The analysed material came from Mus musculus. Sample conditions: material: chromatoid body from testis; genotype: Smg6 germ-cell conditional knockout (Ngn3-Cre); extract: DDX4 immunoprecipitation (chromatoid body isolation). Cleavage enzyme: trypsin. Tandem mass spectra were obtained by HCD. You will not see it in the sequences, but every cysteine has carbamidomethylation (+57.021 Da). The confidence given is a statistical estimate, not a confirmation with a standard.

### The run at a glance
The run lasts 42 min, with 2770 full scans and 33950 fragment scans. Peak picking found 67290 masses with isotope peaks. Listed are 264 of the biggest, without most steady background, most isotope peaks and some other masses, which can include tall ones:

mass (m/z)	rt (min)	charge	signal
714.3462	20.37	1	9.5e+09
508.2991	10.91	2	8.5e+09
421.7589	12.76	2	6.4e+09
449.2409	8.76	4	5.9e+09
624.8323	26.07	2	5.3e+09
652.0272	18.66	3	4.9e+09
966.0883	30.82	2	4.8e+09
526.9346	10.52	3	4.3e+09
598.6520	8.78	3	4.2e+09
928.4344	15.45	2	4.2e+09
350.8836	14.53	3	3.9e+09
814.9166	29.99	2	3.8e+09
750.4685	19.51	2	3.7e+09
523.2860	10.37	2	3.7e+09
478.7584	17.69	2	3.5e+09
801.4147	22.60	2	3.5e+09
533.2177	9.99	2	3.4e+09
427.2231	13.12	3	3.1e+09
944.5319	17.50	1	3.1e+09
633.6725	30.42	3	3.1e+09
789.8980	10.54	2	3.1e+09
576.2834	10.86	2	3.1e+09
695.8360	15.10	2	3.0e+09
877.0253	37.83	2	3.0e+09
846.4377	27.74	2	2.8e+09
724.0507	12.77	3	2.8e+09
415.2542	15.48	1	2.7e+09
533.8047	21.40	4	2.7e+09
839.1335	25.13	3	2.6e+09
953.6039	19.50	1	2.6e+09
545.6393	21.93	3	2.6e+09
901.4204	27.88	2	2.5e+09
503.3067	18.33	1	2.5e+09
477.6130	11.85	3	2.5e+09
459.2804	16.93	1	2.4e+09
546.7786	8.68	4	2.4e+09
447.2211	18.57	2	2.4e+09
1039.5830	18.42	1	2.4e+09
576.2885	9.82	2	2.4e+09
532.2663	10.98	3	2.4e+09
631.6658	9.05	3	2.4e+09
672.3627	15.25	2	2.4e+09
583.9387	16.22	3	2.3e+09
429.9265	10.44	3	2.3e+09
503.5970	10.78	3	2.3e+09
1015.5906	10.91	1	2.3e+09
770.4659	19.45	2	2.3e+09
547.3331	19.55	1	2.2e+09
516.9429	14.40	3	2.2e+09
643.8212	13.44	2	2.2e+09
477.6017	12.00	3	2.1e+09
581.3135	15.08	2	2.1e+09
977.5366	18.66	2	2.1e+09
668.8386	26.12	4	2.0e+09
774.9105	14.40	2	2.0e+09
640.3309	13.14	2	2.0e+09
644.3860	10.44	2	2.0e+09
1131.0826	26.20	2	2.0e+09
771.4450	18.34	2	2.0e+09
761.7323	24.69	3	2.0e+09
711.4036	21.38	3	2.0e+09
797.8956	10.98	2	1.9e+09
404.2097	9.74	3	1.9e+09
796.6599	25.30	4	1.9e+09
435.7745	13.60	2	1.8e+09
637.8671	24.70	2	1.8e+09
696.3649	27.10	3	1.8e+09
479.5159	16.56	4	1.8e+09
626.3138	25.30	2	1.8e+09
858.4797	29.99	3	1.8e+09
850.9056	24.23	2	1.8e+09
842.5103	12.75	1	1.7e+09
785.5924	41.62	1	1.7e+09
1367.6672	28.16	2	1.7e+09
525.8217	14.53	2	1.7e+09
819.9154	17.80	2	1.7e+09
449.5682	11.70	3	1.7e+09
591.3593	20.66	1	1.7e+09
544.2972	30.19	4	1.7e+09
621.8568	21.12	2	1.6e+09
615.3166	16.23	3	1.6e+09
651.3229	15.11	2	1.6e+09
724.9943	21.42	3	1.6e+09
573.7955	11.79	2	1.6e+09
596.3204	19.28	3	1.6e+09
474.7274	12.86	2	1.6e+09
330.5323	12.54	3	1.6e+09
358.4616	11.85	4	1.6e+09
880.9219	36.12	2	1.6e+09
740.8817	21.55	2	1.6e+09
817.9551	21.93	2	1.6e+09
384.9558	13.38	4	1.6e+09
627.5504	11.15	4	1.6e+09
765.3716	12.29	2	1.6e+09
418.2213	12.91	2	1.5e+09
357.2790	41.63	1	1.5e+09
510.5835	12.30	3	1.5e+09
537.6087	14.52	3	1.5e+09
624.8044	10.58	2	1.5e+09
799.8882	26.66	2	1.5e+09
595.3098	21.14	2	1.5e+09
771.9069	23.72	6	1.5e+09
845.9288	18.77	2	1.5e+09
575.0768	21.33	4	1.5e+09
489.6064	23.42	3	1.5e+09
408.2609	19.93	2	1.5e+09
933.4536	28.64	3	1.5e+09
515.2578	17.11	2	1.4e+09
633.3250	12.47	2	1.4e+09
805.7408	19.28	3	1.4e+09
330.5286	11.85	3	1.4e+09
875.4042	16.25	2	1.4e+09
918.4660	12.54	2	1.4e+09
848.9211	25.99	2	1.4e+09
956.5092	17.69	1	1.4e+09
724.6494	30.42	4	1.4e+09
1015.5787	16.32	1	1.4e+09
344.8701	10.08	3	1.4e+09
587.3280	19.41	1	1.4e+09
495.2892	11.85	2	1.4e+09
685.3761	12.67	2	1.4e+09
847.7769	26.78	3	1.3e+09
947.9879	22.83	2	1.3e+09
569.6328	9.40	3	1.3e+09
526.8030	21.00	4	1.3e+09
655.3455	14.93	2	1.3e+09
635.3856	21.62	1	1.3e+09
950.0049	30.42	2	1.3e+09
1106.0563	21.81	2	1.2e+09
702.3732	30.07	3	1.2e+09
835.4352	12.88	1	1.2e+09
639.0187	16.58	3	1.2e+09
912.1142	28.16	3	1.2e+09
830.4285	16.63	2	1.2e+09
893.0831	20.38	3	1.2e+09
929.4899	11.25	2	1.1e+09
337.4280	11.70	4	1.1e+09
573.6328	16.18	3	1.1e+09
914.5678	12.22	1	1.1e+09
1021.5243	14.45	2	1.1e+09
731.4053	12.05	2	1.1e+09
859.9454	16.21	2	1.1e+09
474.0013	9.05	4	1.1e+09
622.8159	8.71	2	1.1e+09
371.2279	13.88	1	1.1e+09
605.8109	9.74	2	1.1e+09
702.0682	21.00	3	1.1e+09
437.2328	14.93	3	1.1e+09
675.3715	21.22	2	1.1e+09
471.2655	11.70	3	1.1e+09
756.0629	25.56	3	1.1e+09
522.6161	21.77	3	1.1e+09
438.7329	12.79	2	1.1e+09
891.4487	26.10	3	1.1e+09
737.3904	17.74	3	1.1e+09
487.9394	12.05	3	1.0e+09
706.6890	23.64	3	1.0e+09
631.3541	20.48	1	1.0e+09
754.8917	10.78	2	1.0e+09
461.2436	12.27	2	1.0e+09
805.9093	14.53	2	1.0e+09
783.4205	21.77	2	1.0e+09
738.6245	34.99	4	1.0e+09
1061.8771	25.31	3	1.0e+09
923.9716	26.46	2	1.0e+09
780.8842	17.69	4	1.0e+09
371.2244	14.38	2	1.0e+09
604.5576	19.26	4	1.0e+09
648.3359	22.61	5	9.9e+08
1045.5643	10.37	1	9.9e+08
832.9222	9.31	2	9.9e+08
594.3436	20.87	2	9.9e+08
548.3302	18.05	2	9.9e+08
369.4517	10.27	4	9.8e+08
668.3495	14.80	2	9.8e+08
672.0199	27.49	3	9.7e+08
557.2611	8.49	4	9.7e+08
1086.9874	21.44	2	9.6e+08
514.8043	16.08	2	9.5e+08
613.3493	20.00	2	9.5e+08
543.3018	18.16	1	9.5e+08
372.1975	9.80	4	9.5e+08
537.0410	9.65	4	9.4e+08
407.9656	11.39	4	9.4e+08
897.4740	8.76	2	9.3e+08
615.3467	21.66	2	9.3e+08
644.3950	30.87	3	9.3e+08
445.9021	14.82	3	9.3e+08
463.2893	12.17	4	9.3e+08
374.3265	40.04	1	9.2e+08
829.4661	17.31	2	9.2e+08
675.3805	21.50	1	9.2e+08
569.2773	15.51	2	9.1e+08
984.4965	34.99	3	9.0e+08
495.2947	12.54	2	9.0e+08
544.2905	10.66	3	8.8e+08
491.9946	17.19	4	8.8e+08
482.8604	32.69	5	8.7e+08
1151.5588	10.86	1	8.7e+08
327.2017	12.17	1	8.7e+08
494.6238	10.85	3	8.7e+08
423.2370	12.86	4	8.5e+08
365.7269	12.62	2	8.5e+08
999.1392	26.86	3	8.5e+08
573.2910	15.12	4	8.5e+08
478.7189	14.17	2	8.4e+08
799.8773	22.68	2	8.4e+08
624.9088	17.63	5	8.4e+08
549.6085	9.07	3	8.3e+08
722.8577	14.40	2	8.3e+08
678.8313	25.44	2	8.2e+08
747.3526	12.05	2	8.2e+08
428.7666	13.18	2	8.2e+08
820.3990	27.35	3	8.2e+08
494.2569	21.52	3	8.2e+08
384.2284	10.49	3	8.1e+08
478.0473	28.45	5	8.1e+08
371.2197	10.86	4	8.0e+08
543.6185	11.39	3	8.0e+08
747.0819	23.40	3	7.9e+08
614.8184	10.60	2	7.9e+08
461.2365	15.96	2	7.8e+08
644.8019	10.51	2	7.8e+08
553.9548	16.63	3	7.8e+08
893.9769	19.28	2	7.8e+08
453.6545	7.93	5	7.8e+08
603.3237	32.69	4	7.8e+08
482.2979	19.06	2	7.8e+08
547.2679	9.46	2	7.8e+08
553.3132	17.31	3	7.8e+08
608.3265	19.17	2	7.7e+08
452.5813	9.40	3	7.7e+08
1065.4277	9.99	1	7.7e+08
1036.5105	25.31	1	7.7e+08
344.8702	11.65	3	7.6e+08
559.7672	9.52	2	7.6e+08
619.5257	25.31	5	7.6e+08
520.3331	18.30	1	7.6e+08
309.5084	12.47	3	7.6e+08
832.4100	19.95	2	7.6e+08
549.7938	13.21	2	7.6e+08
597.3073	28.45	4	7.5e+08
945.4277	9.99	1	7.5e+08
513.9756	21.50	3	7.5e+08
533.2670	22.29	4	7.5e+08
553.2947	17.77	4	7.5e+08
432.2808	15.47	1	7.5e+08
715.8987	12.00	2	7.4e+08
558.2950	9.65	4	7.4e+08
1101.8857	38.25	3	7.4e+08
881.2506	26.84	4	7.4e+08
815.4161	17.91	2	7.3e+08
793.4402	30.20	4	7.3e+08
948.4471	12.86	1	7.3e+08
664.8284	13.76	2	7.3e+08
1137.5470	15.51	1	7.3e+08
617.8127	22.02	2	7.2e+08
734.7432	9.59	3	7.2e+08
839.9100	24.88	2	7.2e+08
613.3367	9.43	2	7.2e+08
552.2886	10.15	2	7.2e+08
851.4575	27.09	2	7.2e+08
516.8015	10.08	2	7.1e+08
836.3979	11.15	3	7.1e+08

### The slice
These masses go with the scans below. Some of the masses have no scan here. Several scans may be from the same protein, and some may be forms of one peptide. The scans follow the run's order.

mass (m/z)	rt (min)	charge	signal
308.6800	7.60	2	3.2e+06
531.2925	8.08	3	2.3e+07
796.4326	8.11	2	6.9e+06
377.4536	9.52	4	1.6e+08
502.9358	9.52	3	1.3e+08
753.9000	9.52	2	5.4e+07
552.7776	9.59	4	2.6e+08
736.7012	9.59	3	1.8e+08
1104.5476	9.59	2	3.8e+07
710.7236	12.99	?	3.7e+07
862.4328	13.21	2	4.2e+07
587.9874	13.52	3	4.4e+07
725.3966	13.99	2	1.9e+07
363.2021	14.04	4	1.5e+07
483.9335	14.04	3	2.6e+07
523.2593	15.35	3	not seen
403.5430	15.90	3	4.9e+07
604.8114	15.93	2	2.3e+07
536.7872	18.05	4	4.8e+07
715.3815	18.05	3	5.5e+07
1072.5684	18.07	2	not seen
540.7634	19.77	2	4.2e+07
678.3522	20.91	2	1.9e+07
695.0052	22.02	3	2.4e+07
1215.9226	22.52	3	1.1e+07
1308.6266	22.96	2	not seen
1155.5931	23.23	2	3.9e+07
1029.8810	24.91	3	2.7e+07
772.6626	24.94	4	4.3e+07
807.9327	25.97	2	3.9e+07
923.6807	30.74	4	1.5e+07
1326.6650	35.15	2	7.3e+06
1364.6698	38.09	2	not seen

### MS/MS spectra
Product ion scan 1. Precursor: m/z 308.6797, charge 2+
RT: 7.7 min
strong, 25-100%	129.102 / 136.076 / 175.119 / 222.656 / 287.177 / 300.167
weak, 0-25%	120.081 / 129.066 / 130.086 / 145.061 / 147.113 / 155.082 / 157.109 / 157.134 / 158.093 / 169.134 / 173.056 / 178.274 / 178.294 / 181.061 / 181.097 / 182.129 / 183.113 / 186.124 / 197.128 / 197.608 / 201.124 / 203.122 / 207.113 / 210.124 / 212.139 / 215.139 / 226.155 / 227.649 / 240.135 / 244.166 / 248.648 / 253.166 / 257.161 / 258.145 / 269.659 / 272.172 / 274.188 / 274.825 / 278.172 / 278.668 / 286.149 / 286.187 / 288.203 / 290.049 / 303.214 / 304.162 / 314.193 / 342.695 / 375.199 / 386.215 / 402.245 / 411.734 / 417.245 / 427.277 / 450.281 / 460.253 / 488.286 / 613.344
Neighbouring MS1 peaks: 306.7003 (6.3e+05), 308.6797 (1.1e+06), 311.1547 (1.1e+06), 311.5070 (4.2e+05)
Fragment ions: y1 +R = 175.119 | b2 +KG = 186.124 | b3 +A = 257.161 | y1-H2O = 157.109 | y1-NH3 = 158.093 | b3-NH3 = 240.135 | p-NH3 2+ = 300.167
First choice: KGAAGGR (prob. 85%)

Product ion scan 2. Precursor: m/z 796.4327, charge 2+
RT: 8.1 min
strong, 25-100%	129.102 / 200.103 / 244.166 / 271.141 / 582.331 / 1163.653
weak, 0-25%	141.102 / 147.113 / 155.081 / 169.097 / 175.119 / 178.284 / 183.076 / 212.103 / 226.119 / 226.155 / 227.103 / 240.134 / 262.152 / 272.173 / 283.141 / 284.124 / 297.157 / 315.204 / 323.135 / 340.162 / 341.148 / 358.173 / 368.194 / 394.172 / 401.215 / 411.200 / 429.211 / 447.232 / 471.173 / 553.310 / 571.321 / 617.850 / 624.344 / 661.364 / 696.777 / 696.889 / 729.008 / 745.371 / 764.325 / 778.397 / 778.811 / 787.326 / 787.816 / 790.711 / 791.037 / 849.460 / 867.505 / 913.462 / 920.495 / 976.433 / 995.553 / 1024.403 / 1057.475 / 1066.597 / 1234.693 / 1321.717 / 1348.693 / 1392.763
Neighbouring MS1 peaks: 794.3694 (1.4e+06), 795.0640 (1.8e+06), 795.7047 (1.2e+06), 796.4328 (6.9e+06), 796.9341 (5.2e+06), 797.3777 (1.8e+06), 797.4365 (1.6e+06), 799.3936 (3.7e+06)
Fragment ions: y1 +K = 147.113 | y2 +P = 244.166 | y3 +A = 315.204 | y6 +GAQ = 571.321 | y9 +APK = 867.505 | y10 +Q = 995.553 | y11 +A = 1066.597 | y12 +P = 1163.653 | y12 2+ = 582.331 | y13 +A = 1234.693 | y13 2+ = 617.850 | y14 +S = 1321.717 | y14 2+ = 661.364 | y15 +A = 1392.763 | y15 2+ = 696.889 | b2 +AQ = 200.103 | b3 +A = 271.141 | b4 +S = 358.173 | b5 +A = 429.211 | b15 = 1348.693 | y1-H2O = 129.102 | y2-H2O = 226.155 | b2-NH3 = 183.076 | b4-H2O = 340.162 | b4-NH3 = 341.148 | b5-H2O = 411.200 | a5 = 401.215 | internal AP-CO = 141.102 | internal AP = 169.097 | internal APA = 240.134 | internal PAQ = 297.157 | internal APAQ = 368.194 | internal PKGAQA = 553.310
First choice: AQASAPAQAPKGAQAPK (prob. 99%)

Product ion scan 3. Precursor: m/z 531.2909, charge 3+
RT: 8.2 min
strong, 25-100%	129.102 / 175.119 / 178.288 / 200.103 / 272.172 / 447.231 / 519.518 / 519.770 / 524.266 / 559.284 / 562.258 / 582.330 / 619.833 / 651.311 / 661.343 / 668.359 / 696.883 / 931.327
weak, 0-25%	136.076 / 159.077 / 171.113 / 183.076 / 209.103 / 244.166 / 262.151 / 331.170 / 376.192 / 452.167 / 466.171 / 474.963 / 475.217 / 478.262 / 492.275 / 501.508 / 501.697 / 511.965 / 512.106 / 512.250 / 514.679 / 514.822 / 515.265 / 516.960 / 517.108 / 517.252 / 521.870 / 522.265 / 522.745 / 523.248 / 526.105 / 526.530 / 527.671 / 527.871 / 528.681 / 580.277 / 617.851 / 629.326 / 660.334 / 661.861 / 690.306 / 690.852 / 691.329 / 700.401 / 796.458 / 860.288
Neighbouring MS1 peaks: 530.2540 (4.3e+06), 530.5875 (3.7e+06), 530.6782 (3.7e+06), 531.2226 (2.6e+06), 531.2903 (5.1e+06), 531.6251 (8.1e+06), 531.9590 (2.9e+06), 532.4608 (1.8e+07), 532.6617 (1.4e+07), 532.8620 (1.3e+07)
The same neutral mass as scan 2, in a different charge state and at about the same time. Shared peaks include that scan's b2, y2, y12 2+, y13 2+ and y15 2+.
Fragment ions: y2 +PK = 244.166 | y12 2+ = 582.330 | y13 2+ +A = 617.851 | y15 2+ +AS = 696.883 | b2 +AQ = 200.103 | y1-H2O = 129.102 | b2-NH3 = 183.076 | b7-NH3 = 580.277
First choice: AQASAPAQAPKGAQAPK (prob. 90%)

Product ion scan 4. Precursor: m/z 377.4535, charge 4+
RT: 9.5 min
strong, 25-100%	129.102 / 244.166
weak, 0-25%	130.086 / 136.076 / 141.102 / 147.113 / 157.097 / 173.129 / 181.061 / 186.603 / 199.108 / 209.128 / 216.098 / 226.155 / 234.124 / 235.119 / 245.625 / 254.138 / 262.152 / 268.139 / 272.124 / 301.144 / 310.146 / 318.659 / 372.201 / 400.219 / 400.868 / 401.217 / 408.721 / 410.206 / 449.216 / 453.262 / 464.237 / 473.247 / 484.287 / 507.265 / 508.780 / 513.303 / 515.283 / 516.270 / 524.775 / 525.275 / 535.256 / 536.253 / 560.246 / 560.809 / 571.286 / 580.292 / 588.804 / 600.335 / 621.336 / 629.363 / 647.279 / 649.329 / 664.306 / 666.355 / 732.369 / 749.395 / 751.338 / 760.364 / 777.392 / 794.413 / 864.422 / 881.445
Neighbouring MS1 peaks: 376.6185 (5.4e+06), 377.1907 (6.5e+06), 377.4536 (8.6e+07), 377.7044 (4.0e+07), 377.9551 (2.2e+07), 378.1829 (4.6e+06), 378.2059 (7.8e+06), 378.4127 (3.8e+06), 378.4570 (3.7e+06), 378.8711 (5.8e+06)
Fragment ions: y1 +K = 147.113 | y2 +P = 244.166 | y5 +GVD = 515.283 | b2 +SQ = 216.098 | b3 +R = 372.201 | b3 2+ = 186.603 | b5 +YE = 664.306 | b6 +S = 751.338 | b7 +L = 864.422 | b9 2+ +KG = 525.275 | y1-H2O = 129.102 | y1-NH3 = 130.086 | y2-H2O = 226.155 | b5-NH3 = 647.279 | b9-H2O 2+ = 516.270 | internal GV = 157.097 | internal GVD = 272.124 | internal KGVD = 400.219 | internal RYE = 449.216 | immonium Y = 136.076
First choice: SQRYESLKGVDPK (prob. 99%)

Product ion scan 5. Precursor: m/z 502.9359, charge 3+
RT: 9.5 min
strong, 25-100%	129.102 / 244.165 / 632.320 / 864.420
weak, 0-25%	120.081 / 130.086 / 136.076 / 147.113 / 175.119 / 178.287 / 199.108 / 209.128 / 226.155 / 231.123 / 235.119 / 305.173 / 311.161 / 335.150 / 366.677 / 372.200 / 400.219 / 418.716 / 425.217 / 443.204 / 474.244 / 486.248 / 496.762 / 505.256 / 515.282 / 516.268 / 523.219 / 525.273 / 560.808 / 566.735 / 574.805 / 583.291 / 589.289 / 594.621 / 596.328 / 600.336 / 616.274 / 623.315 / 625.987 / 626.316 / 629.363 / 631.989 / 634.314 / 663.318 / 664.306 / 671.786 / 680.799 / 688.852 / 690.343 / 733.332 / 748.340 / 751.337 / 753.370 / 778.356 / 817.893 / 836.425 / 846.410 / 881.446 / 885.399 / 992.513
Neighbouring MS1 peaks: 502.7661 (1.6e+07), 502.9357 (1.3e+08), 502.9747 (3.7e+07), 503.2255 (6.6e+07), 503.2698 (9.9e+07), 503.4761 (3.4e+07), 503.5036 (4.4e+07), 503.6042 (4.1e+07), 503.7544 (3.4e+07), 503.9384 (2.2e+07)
Same neutral mass as scan 4, in a different charge state and at about the same time. Recurring here: scan 4's b3, b5, b6, b7, b9 2+, y1, y2 and y5.
Fragment ions: y1 +K = 147.113 | y2 +P = 244.165 | y5 +GVD = 515.282 | b3 +SQR = 372.200 | b5 +YE = 664.306 | b6 +S = 751.337 | b7 +L = 864.420 | b8 +K = 992.513 | b8 2+ = 496.762 | b9 2+ +G = 525.273 | b10 2+ +V = 574.805 | b11 2+ +D = 632.320 | y1-H2O = 129.102 | y1-NH3 = 130.086 | y2-H2O = 226.155 | b6-H2O = 733.332 | b7-H2O = 846.410 | b9-H2O 2+ = 516.268 | b11-H2O 2+ = 623.315 | a7 = 836.425 | internal KGVD = 400.219 | immonium Y = 136.076
First choice: SQRYESLKGVDPK (prob. 99%)

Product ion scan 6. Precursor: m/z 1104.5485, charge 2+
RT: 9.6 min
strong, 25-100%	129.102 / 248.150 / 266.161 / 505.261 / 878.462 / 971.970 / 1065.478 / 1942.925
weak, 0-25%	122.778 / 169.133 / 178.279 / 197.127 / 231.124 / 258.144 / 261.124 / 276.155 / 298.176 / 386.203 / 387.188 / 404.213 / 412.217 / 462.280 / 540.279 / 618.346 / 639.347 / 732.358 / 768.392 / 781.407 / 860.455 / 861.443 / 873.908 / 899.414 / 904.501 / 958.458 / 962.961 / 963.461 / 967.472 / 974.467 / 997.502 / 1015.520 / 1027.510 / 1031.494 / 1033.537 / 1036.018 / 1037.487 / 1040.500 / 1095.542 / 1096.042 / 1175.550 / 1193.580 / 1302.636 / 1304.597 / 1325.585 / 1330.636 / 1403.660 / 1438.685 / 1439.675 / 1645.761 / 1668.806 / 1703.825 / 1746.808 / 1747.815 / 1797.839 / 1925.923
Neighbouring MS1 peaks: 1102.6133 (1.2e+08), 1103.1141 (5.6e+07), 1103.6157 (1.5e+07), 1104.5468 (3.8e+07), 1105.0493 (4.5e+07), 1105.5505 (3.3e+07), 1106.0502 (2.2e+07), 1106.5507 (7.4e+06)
Fragment ions: y2 +EK = 276.155 | y3 +Q = 404.213 | y4 +T = 505.261 | y5 +L = 618.346 | y6 +Y = 781.407 | y7 +P = 878.462 | y8 +H = 1015.520 | y9 +C = 1175.550 | y10 +E = 1304.597 | y11 +V = 1403.660 | y13 +NQ = 1645.761 | y14 +T = 1746.808 | y14 2+ = 873.908 | y16 +PV = 1942.925 | y16 2+ = 971.970 | y17 2+ +K = 1036.018 | b2 +HK = 266.161 | b4 +PV = 462.280 | b8 = 904.501 | b9 +E = 1033.537 | b10 +C = 1193.580 | b11 +H = 1330.636 | b14 +PYL = 1703.825 | b17 2+ +TQE = 1031.494 | y1-H2O = 129.102 | y2-H2O = 258.144 | y3-H2O = 386.203 | y3-NH3 = 387.188 | y7-H2O = 860.455 | y8-H2O = 997.502 | y16-H2O 2+ = 962.961 | y16-NH3 2+ = 963.461 | y17-NH3 2+ = 1027.510 | b2-H2O = 248.150 | b16-NH3 2+ = 958.458 | a11 = 1302.636 | p-H2O 2+ = 1095.542 | p-NH3 2+ = 1096.042 | internal PV-CO = 169.133 | internal PV = 197.127 | internal PY = 261.124 | internal PVT = 298.176 | internal PVTN = 412.217 | internal PVTNQ = 540.279 | internal PVTNQV = 639.347 | internal PYLTQE = 732.358 | y14 M+1 = 1747.815
First choice: HKPVTNQVECHPYLTQEK (prob. 99%)

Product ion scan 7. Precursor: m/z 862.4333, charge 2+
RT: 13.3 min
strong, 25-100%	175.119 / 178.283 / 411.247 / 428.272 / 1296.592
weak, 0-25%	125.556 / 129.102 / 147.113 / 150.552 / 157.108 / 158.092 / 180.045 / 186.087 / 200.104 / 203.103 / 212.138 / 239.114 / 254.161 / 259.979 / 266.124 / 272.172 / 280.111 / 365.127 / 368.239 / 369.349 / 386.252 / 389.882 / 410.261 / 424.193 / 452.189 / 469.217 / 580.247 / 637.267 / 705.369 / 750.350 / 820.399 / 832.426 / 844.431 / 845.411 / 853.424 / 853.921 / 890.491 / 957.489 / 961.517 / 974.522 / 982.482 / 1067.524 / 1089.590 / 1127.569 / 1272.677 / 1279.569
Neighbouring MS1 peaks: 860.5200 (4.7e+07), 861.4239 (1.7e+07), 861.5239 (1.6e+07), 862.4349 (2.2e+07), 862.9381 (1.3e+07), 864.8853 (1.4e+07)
Fragment ions: y1 +R = 175.119 | y3 +PR = 428.272 | y8 = 974.522 | y11 +QGI = 1272.677 | y12 2+ +H = 705.369 | b2 +AN = 186.087 | b4 +EH = 452.189 | b5 +Q = 580.247 | b6 +G = 637.267 | b7 +I = 750.350 | b10 +GFL = 1067.524 | b12 +ND = 1296.592 | y1-H2O = 157.108 | y3-H2O = 410.261 | y3-NH3 = 411.247 | y8-NH3 = 957.489 | b12-NH3 = 1279.569 | a2 = 158.092 | a4 = 424.193 | p-H2O 2+ = 853.424 | p-NH3 2+ = 853.921 | internal PR = 254.161 | internal HQ = 266.124
First choice: ANEHQGIGFLNDPRR (prob. 99%)

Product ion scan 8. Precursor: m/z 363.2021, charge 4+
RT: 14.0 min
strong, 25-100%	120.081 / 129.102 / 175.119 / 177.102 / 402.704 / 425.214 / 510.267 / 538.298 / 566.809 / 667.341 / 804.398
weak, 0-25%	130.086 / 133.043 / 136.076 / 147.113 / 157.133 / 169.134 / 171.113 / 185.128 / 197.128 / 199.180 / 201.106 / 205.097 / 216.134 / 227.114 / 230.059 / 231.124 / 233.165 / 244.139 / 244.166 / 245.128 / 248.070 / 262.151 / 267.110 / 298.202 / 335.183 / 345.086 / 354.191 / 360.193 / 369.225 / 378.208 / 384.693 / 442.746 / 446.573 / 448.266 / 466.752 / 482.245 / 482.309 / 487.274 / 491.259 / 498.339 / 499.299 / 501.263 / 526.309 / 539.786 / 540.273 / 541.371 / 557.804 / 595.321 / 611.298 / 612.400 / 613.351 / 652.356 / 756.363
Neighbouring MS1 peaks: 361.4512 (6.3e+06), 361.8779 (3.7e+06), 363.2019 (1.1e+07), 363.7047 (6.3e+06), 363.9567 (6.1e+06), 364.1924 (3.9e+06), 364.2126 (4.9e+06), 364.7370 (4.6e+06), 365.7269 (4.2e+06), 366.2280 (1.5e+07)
Fragment ions: y1 +R = 175.119 | y2 +S = 262.151 | y3 +Y = 425.214 | y4 +L = 538.298 | y5 +E = 667.341 | y6 +H = 804.398 | y6 2+ = 402.704 | y7 2+ +K = 466.752 | y8 2+ +S = 510.267 | y9 2+ +I = 566.809 | y9 3+ = 378.208 | b2 +LG = 171.113 | y2-H2O = 244.139 | y8-H2O 2+ = 501.263 | y9-H2O 2+ = 557.804 | internal GF-CO = 177.102 | internal GF = 205.097 | internal SK = 216.134 | internal HE = 267.110 | immonium F = 120.081 | immonium Y = 136.076
First choice: LGFISKHELYSR (prob. 99%)

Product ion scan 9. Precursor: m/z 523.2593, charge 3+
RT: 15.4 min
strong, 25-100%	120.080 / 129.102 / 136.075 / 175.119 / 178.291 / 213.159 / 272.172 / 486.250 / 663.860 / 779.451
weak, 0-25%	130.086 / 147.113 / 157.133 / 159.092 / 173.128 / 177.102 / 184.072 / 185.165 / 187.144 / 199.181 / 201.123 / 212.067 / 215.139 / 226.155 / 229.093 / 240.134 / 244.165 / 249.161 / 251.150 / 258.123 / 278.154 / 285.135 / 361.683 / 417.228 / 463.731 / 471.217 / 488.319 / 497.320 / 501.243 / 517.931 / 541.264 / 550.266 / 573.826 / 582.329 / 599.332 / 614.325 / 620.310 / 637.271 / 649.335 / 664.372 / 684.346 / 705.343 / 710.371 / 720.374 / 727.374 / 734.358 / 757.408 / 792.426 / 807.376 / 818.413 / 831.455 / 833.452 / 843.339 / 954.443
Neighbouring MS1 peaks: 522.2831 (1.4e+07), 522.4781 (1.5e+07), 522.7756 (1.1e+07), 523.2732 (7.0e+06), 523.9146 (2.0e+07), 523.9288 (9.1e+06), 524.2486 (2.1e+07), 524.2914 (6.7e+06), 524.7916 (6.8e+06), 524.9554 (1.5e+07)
Against scan 7, the neutral mass is about 156.10 Da lighter. Recurring here: that scan's b6 and y1. Shifted by that mass: scan 7's y3 to 272.172 (y2 here), y8 to 818.413 (y7 here).
Fragment ions: y1 +R = 175.119 | y2 +P = 272.172 | y4 +ND = 501.243 | y5 +L = 614.325 | y7 +GF = 818.413 | b6 = 637.271 | b8 +IG = 807.376 | b9 +F = 954.443 | y9-NH3 2+ = 486.250 | immonium F = 120.080
First choice: ANEHQGIGFLNDPR (prob. 99%)

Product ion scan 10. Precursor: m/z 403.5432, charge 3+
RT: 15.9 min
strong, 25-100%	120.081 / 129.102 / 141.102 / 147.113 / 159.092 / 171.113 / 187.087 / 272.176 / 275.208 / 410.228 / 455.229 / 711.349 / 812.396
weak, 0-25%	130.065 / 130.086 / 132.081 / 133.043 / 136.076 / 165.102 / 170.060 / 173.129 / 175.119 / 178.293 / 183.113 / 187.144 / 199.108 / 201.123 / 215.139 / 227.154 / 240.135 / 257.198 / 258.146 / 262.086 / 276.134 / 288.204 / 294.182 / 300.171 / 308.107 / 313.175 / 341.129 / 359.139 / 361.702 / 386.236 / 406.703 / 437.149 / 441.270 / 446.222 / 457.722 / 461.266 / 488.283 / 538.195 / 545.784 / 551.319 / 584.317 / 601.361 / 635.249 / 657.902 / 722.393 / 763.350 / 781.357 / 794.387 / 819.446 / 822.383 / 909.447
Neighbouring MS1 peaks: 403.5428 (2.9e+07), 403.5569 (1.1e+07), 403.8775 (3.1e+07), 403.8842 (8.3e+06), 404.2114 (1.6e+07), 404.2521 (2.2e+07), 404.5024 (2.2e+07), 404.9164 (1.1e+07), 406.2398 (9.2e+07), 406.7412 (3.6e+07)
Fragment ions: y1 +K = 147.113 | y2 +K = 275.208 | y4 +FE = 551.319 | y5 +C = 711.349 | y6 +T = 812.396 | y6 2+ = 406.703 | y7 +P = 909.447 | y7 2+ = 455.229 | b2 +LW = 300.171 | y1-H2O = 129.102 | y1-NH3 = 130.086 | y2-H2O = 257.198 | y6-H2O = 794.387 | y7-H2O 2+ = 446.222 | a2 = 272.176 | internal PT-CO = 171.113 | internal PT = 199.108 | internal EK-H2O = 240.135 | internal EK = 258.146 | internal TC = 262.086 | internal CF = 308.107 | internal PTC-H2O = 341.129 | internal PTC = 359.139 | internal CFE = 437.149 | internal TCFE = 538.195 | internal PTCFE = 635.249 | internal PTCFEK = 763.350 | immonium F = 120.081 | immonium C(cam) = 133.043 | immonium W = 159.092
First choice: LWPTCFEKK (prob. 99%)

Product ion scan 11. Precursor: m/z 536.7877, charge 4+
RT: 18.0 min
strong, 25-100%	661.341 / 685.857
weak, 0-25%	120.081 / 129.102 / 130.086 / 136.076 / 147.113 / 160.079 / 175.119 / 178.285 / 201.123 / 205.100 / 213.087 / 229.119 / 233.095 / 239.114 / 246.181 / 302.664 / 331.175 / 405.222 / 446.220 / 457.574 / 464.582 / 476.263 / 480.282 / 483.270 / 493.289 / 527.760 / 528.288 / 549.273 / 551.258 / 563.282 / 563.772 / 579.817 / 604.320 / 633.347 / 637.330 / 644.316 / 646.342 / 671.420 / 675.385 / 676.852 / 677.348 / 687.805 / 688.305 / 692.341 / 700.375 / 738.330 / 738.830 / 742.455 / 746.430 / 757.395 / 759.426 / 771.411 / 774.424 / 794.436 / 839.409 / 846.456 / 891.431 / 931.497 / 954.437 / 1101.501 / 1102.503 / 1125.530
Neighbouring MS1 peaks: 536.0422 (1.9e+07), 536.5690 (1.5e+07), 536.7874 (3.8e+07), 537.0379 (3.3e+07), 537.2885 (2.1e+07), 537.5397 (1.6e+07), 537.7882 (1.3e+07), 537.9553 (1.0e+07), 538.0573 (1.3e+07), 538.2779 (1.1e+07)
Fragment ions: y1 +K = 147.113 | y2 +V = 246.181 | y4 +YA = 480.282 | y7 +SQV = 794.436 | y8 +H = 931.497 | y10 2+ +LN = 579.817 | y11 2+ +D = 637.330 | y12 2+ +P = 685.857 | y12 3+ = 457.574 | b3 +RFT = 405.222 | b4 +A = 476.263 | b5 +Q = 604.320 | b5 2+ = 302.664 | b6 +G = 661.341 | b6 2+ = 331.175 | b7 +L = 774.424 | y1-H2O = 129.102 | y1-NH3 = 130.086 | y12-H2O 2+ = 676.852 | y12-NH3 2+ = 677.348 | b6-NH3 = 644.316 | b7-NH3 = 757.395 | a6 = 633.347 | a7 = 746.430 | internal DL-CO = 201.123 | internal PD = 213.087 | internal DL = 229.119 | immonium F = 120.081 | immonium Y = 136.076
First choice: RFTAQGLPDLNHSQVYAVK (prob. 99%)
Probably mixed in: MTGSEFDFEEMKR, charge 3, m/z 536.23; its peaks: y1 = 175.119 | b2 = 233.095 | y5 = 692.341 | y6 = 839.409 | y7 = 954.437 | y8 = 1101.501

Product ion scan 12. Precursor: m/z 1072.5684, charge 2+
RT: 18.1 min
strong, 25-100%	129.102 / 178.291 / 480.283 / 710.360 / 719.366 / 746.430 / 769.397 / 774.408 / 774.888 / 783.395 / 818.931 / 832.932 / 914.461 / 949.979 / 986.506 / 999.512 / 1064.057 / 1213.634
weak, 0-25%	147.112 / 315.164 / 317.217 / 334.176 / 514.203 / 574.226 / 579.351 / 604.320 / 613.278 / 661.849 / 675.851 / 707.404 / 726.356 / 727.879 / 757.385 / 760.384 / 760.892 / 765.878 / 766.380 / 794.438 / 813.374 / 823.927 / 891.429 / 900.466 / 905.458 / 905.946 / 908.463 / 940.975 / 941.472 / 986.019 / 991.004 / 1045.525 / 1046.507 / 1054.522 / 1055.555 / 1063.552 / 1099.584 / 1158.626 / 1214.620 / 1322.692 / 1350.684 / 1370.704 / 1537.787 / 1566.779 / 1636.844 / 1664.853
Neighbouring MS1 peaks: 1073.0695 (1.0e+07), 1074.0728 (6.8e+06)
Same neutral mass as scan 11, in a different charge state and at about the same time. Shared peaks include that scan's b5, y1, y4 and y7.
Fragment ions: y1 +K = 147.112 | y3 +AV = 317.217 | y4 +Y = 480.283 | y5 +V = 579.351 | y6 +Q = 707.404 | y7 +S = 794.438 | y10 +LNH = 1158.626 | y12 +PD = 1370.704 | b5 = 604.320 | b9 = 986.506 | b10 +L = 1099.584 | b11 +N = 1213.634 | b12 +H = 1350.684 | b12 2+ = 675.851 | b13 2+ +S = 719.366 | b14 2+ +Q = 783.395 | b15 +V = 1664.853 | b15 2+ = 832.932 | b16 2+ +Y = 914.461 | b17 2+ +A = 949.979 | b18 2+ +V = 999.512 | y1-H2O = 129.102 | b13-H2O 2+ = 710.360 | b14-NH3 2+ = 774.888 | b15-H2O 2+ = 823.927 | b16-H2O 2+ = 905.458 | b16-NH3 2+ = 905.946 | b17-H2O 2+ = 940.975 | b17-NH3 2+ = 941.472 | b18-NH3 2+ = 991.004 | a12 = 1322.692 | p-H2O 2+ = 1063.552 | p-NH3 2+ = 1064.057 | internal SQV = 315.164 | internal VYA = 334.176
First choice: RFTAQGLPDLNHSQVYAVK (prob. 99%)

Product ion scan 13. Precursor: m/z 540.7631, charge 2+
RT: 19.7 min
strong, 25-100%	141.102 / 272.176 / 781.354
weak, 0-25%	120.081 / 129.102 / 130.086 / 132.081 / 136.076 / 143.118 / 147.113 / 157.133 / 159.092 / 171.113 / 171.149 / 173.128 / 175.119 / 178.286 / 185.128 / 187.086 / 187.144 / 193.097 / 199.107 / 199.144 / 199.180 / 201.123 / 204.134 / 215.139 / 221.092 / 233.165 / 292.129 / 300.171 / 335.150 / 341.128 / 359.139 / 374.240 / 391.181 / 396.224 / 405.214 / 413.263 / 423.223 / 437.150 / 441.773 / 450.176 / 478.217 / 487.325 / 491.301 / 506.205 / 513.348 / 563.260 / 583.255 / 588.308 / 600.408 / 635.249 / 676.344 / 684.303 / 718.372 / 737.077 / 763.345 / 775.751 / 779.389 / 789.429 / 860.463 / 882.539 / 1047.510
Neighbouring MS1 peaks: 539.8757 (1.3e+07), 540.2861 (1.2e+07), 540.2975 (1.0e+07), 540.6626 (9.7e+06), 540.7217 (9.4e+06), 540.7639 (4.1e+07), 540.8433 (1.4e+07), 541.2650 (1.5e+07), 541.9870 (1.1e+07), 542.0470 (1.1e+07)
Relative to scan 10, this peptide measures about 128.10 Da lighter. Shared peaks include that scan's b2 and y1. Shifted by that mass, divided by the ion's charge: that scan's y4 to 423.223 (y3 here), y5 to 583.255 (y4 here), y6 to 684.303 (y5 here), y7 to 781.354 (y6 here), y7 2+ to 391.181 (y6 2+ here).
Fragment ions: y1 +K = 147.113 | y3 +FE = 423.223 | y4 +C = 583.255 | y4 2+ = 292.129 | y5 +T = 684.303 | y6 +P = 781.354 | y6 2+ = 391.181 | b2 +LW = 300.171 | y1-H2O = 129.102 | y1-NH3 = 130.086 | y3-H2O = 405.214 | y6-H2O = 763.345 | a2 = 272.176 | internal PTC-H2O = 341.128 | internal PTC = 359.139 | internal CFE = 437.150 | internal PTCF = 506.205 | internal PTCFE = 635.249 | immonium F = 120.081 | immonium W = 159.092
First choice: LWPTCFEK (prob. 99%)

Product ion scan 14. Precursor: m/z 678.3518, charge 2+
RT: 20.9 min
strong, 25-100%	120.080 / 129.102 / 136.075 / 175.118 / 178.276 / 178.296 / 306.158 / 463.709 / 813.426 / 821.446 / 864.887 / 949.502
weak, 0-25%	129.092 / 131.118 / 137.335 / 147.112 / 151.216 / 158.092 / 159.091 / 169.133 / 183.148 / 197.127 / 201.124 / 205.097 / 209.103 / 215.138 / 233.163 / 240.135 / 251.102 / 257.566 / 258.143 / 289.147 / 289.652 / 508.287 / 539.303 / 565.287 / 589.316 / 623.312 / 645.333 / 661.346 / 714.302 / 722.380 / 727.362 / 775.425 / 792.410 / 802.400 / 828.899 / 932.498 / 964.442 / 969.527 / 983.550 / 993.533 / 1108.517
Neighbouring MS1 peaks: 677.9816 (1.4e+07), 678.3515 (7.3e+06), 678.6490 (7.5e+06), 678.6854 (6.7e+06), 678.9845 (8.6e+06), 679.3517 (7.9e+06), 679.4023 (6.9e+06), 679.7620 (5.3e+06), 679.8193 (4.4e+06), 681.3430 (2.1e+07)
Fragment ions: y1 +R = 175.118 | y4 +VFS = 508.287 | y5 +D = 623.312 | y6 +V = 722.380 | y7 +V = 821.446 | y8 +Q = 949.502 | y9 2+ +K = 539.303 | y1-NH3 = 158.092 | a2 = 251.102 | immonium F = 120.080 | immonium Y = 136.075
First choice: DYKQVVDVFSR (prob. 99%)

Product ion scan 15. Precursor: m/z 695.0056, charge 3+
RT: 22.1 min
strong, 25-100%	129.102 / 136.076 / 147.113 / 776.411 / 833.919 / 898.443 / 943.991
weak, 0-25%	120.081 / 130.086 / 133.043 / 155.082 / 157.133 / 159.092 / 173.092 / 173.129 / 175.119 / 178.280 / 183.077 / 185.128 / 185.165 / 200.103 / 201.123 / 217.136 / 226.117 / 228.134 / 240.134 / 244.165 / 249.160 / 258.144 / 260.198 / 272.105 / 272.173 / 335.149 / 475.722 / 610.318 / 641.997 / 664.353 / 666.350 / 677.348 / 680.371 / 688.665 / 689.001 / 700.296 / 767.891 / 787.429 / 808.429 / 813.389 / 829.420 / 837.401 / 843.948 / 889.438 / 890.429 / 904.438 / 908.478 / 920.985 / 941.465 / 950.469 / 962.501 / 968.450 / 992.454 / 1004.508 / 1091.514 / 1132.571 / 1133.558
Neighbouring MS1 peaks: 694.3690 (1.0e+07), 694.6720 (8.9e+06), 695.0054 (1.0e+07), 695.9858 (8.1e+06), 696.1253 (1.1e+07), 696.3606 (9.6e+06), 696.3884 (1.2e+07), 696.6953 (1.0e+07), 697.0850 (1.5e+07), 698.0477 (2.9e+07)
Fragment ions: y1 +K = 147.113 | y5 = 700.296 | y6 +L = 813.389 | y7 2+ +H = 475.722 | y15 2+ = 941.465 | b8 = 890.429 | b10 +LE = 1132.571 | b16 2+ = 968.450 | y1-H2O = 129.102 | y1-NH3 = 130.086 | y2-H2O = 258.144 | y14-NH3 2+ = 904.438 | b2-H2O = 183.077 | a2 = 173.092 | p-H2O 3+ = 688.665 | p-NH3 3+ = 689.001 | immonium C(cam) = 133.043 | immonium Y = 136.076
First choice: EAGLYREALEHLCTYEK with an M+1 precursor (prob. 90%)

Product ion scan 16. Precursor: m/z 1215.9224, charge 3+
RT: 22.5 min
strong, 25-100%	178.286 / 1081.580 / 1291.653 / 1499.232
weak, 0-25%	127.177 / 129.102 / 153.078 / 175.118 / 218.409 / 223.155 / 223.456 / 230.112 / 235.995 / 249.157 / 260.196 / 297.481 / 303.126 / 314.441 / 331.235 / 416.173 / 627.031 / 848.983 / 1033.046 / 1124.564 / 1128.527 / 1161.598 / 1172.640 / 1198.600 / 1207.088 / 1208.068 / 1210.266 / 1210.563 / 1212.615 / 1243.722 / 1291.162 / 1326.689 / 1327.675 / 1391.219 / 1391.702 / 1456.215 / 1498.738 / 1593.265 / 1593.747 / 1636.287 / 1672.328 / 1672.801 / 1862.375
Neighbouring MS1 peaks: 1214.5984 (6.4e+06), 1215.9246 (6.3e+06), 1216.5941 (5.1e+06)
Fragment ions: y2 +LK = 260.196 | y3 +A = 331.235 | y11 = 1243.722 | y15 2+ = 848.983 | y19 2+ = 1081.580 | y20 2+ +C = 1161.598 | y23 2+ +SAT = 1291.162 | y24 2+ +A = 1326.689 | y27 2+ +SEQ = 1498.738 | y30 2+ +SGM = 1636.287 | b3 +SSQ = 303.126 | y1-H2O = 129.102 | internal ASA = 230.112 | internal SEQA = 416.173 | y23 2+ M+1 = 1291.653 | y27 2+ M+1 = 1499.232
First choice: SSQASGMSEQASATCPPRDPEQVAELKQELTALK with an M+1 precursor (prob. 55%); alternatively SSQASGMSEQ[Deamidated]ASATCPPRDPEQVAELKQELTALK (prob. 30%)

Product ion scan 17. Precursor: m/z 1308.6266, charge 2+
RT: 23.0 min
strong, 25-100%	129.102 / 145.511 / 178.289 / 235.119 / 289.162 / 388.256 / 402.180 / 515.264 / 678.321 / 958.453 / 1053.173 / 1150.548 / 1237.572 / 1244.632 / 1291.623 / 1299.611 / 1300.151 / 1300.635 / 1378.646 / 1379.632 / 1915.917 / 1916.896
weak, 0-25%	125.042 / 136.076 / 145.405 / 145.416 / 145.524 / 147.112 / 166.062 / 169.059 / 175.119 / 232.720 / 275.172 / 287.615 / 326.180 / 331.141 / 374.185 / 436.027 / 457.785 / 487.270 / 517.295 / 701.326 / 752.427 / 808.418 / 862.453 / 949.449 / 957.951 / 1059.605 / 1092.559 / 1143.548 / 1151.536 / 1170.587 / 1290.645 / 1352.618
Fragment ions: y1 +K = 147.112 | y2 +Q = 275.172 | y3 +L = 388.256 | y4 +E = 517.295 | y6 +YQ = 808.418 | y10 = 1237.572 | y11 +D = 1352.618 | y16 2+ = 957.951 | b4 = 331.141 | b5 +A = 402.180 | b6 +I = 515.264 | b8 +AD = 701.326 | b12 = 1150.548 | b14 +LD = 1378.646 | y1-H2O = 129.102 | y16-NH3 2+ = 949.449 | a5 = 374.185 | a6 = 487.270 | p-NH3 2+ = 1299.611 | internal PHSQLD = 678.321 | immonium Y = 136.076 | y16 2+ M+1 = 958.453
First choice: AGMAAIADPHSQLDPNSMYQELQK with an M+1 precursor (prob. 90%)

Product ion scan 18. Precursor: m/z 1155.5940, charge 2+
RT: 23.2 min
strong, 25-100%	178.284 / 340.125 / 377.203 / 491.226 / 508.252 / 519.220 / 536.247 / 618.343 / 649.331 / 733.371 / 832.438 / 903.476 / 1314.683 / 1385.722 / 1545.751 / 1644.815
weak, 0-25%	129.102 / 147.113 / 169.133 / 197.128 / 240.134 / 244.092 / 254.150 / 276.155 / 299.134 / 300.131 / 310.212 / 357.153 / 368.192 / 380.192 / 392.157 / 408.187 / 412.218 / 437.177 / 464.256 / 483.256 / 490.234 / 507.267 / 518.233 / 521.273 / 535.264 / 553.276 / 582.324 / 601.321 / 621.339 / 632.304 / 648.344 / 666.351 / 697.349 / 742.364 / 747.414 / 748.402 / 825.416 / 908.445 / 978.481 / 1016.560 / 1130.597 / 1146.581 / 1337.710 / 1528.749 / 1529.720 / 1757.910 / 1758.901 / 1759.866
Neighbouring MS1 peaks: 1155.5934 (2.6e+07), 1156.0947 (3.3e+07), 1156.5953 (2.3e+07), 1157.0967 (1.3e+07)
Fragment ions: y1 +K = 147.113 | y2 +E = 276.155 | y3 +T = 377.203 | y5 +QL = 618.343 | y6 +D = 733.371 | y7 +V = 832.438 | y8 +A = 903.476 | y9 +I = 1016.560 | y10 +N = 1130.597 | y12 +PS = 1314.683 | y13 +A = 1385.722 | y14 +C = 1545.751 | y15 +V = 1644.815 | y16 +L = 1757.910 | b3 +QGN = 300.131 | b4 +G = 357.153 | b6 +PV = 553.276 | b7 +L = 666.351 | y1-H2O = 129.102 | y5-NH3 = 601.321 | y14-NH3 = 1528.749 | b4-NH3 = 340.125 | b5-NH3 = 437.177 | b6-H2O = 535.264 | b6-NH3 = 536.247 | b7-H2O = 648.344 | b7-NH3 = 649.331 | b8-H2O = 747.414 | b8-NH3 = 748.402 | b10-H2O = 978.481 | p-H2O 2+ = 1146.581 | internal PV-CO = 169.133 | internal PV = 197.128 | internal DQ = 244.092 | internal GPV = 254.150 | internal PSN = 299.134 | internal PVL = 310.212 | internal NGPV = 368.192 | internal PSNI = 412.218 | internal PSNIA = 483.256 | internal PSNIAV = 582.324 | y16 M+1 = 1758.901
First choice: QGNGPVLVCAPSNIAVDQLTEK (prob. 99%)

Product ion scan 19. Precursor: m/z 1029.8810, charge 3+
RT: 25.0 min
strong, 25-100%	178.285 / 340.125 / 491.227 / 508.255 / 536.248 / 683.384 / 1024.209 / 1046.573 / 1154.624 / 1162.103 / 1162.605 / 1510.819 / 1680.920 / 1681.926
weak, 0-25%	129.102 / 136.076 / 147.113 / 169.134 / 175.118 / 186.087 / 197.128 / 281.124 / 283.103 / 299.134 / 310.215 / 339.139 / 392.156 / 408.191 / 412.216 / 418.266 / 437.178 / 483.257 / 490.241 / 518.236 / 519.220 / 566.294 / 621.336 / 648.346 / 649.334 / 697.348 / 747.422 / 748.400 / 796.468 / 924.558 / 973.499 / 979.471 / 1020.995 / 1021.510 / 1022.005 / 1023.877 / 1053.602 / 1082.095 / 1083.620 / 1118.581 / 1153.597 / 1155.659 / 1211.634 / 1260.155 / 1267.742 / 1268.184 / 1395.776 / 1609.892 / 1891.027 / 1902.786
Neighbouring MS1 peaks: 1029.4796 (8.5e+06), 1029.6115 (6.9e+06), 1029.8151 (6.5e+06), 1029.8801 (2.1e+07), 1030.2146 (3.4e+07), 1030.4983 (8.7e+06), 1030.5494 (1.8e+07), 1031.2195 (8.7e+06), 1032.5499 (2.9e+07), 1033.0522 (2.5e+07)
Compared with scan 18, the neutral mass is about 777.45 Da heavier. Recurring here: scan 18's y1. Shifted by that mass: scan 18's y2 to 1053.602 (y9 here), y5 to 1395.776 (y12 here), y6 to 1510.819 (y13 here), y7 to 1609.892 (y14 here), y8 to 1680.920 (y15 here).
Fragment ions: y1 +K = 147.113 | y4 +TGL = 418.266 | y6 +HQ = 683.384 | y7 +I = 796.468 | y8 +K = 924.558 | y9 +E = 1053.602 | y11 +LT = 1267.742 | y12 +Q = 1395.776 | y13 +D = 1510.819 | y14 +V = 1609.892 | y15 +A = 1680.920 | y19 2+ = 1046.573 | y20 2+ +A = 1082.095 | y21 2+ +C = 1162.103 | y22 2+ +V = 1211.634 | y23 2+ +L = 1268.184 | b2 +QG = 186.087 | y1-H2O = 129.102 | y17-NH3 = 1891.027 | y21-NH3 2+ = 1153.597 | b3-NH3 = 283.103 | b4-H2O = 339.139 | b4-NH3 = 340.125 | b5-NH3 = 437.178 | b6-NH3 = 536.248 | b7-H2O = 648.346 | b7-NH3 = 649.334 | b8-H2O = 747.422 | b8-NH3 = 748.400 | b10-NH3 = 979.471 | p-H2O 3+ = 1023.877 | p-NH3 3+ = 1024.209 | internal PV-CO = 169.134 | internal PV = 197.128 | internal PSN-H2O = 281.124 | internal PSN = 299.134 | internal PVL = 310.215 | internal PSNI = 412.216 | internal PSNIA = 483.257 | y21 2+ M+1 = 1162.605 | y15 M+1 = 1681.926
First choice: QGNGPVLVCAPSNIAVDQLTEKIHQTGLK (prob. 99%)

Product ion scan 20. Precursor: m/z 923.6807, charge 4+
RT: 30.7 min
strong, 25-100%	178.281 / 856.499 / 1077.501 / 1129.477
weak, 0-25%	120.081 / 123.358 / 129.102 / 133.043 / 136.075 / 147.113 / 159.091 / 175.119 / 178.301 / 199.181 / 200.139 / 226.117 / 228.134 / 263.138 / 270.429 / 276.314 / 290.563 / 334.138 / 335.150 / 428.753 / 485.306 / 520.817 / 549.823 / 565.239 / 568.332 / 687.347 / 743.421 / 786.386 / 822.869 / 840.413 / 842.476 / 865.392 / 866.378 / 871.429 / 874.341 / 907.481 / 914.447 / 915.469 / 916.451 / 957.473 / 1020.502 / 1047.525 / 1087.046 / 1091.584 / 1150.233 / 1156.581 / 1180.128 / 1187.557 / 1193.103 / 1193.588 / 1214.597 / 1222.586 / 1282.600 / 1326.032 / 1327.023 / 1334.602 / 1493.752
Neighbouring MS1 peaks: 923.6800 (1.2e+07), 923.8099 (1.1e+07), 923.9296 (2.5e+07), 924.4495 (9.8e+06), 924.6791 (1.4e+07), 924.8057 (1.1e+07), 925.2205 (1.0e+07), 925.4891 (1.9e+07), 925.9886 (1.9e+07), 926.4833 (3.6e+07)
Fragment ions: no ion series assigned
First choice: none found

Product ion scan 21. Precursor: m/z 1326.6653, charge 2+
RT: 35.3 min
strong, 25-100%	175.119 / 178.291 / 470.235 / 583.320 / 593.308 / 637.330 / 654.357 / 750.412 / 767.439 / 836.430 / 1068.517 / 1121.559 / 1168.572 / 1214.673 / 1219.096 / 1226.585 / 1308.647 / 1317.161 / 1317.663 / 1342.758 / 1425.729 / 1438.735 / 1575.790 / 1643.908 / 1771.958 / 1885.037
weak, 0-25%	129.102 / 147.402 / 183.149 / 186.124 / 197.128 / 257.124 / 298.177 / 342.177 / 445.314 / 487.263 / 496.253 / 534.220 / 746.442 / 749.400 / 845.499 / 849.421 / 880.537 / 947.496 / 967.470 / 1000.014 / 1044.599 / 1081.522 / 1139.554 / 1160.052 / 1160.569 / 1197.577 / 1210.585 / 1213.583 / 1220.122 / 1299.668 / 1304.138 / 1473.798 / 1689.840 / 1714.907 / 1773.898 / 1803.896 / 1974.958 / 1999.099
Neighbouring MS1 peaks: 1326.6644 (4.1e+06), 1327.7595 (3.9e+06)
Fragment ions: y1 +R = 175.119 | y9 = 967.470 | y10 +T = 1068.517 | y11 +A = 1139.554 | y12 +S = 1226.585 | y14 +LV = 1438.735 | y15 +H = 1575.790 | y16 +N = 1689.840 | y19 +GDL = 1974.958 | y22 2+ +PTY = 1168.572 | y23 2+ +T = 1219.096 | b11 = 1213.583 | b13 +LV = 1425.729 | y11-H2O = 1121.559 | y16-H2O 2+ = 836.430 | y22-NH3 2+ = 1160.052 | y23-NH3 2+ = 1210.585 | b2-H2O = 197.128 | b3-H2O = 298.177 | b12-H2O = 1308.647 | p-H2O 2+ = 1317.161 | p-H2O 2+ M+1 = 1317.663
First choice: LTTPTYGDLNHLVSATM[Oxidation]SGVTTSLR with an M+1 precursor (prob. 90%)

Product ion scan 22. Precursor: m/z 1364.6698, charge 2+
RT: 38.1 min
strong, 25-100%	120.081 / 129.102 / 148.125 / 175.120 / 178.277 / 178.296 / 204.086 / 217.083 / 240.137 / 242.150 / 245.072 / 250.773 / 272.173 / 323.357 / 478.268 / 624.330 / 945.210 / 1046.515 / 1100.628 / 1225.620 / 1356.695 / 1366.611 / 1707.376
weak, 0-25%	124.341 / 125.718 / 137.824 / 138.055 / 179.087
Fragment ions: no ion series assigned
First choice: none found

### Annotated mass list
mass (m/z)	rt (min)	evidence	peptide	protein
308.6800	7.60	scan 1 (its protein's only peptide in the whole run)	KGAAGGR	Tet1 (rests on one peptide)
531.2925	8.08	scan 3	AQASAPAQAPKGAQAPK	Rpl29
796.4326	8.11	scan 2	AQASAPAQAPKGAQAPK	Rpl29
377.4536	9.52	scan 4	SQRYESLKGVDPK	Rpl29
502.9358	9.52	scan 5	SQRYESLKGVDPK	Rpl29
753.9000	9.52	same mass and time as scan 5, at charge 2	SQRYESLKGVDPK	Rpl29
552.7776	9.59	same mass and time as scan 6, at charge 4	HKPVTNQVECHPYLTQEK	Akr1b8
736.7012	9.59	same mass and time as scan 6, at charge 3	HKPVTNQVECHPYLTQEK	Akr1b8
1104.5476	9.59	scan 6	HKPVTNQVECHPYLTQEK	Akr1b8
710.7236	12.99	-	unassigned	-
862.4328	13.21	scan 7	ANEHQGIGFLNDPRR	Upf1
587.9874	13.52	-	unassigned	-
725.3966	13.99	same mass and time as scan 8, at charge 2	LGFISKHELYSR	Uso1
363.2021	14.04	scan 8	LGFISKHELYSR	Uso1
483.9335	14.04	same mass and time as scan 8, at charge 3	LGFISKHELYSR	Uso1
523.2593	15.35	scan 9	ANEHQGIGFLNDPR	Upf1
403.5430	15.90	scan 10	LWPTCFEKK	Akr1b8
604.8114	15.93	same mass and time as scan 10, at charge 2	LWPTCFEKK	Akr1b8
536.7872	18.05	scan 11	RFTAQGLPDLNHSQVYAVK	Upf1
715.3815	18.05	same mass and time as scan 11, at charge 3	RFTAQGLPDLNHSQVYAVK	Upf1
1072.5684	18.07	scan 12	RFTAQGLPDLNHSQVYAVK	Upf1
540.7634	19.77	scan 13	LWPTCFEK	Akr1b8
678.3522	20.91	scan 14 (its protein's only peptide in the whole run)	DYKQVVDVFSR	Nat8 (rests on one peptide)
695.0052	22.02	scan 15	EAGLYREALEHLCTYEK with an M+1 precursor	Naa15
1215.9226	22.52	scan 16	SSQASGMSEQASATCPPRDPEQVAELKQELTALK with an M+1 precursor (uncertain)	Uso1
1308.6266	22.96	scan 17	AGMAAIADPHSQLDPNSMYQELQK with an M+1 precursor	Slc27a1
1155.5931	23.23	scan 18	QGNGPVLVCAPSNIAVDQLTEK	Upf1
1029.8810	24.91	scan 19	QGNGPVLVCAPSNIAVDQLTEKIHQTGLK	Upf1
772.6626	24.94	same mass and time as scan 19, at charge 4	QGNGPVLVCAPSNIAVDQLTEKIHQTGLK	Upf1
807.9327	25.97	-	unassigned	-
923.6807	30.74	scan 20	unassigned	-
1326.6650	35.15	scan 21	LTTPTYGDLNHLVSATM[Oxidation]SGVTTSLR with an M+1 precursor	Tubb6
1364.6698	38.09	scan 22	unassigned	-

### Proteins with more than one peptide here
- Scans 2, 3, 4 and 5: 2 peptides of Large ribosomal subunit protein eL29 (Rpl29, P47915). These scans cover residues 26-38 and 135-151 of its 160 residues.
- Scans 6, 10 and 13: 3 peptides of Aldose reductase-related protein 2 (Akr1b8, P45377). These scans cover residues 79-87 and 178-195 of its 316 residues.
- Scans 7, 9, 11, 12, 18 and 19: 5 peptides of Regulator of nonsense transcripts 1 (Upf1, Q9EPU0). These scans cover residues 468-486, 518-546 and 850-864 of its 1124 residues.
- Scans 8 and 16: 2 peptides of General vesicular transport factor p115 (Uso1, Q9Z1Z0). These scans cover residues 581-592 and 765-798 of its 959 residues.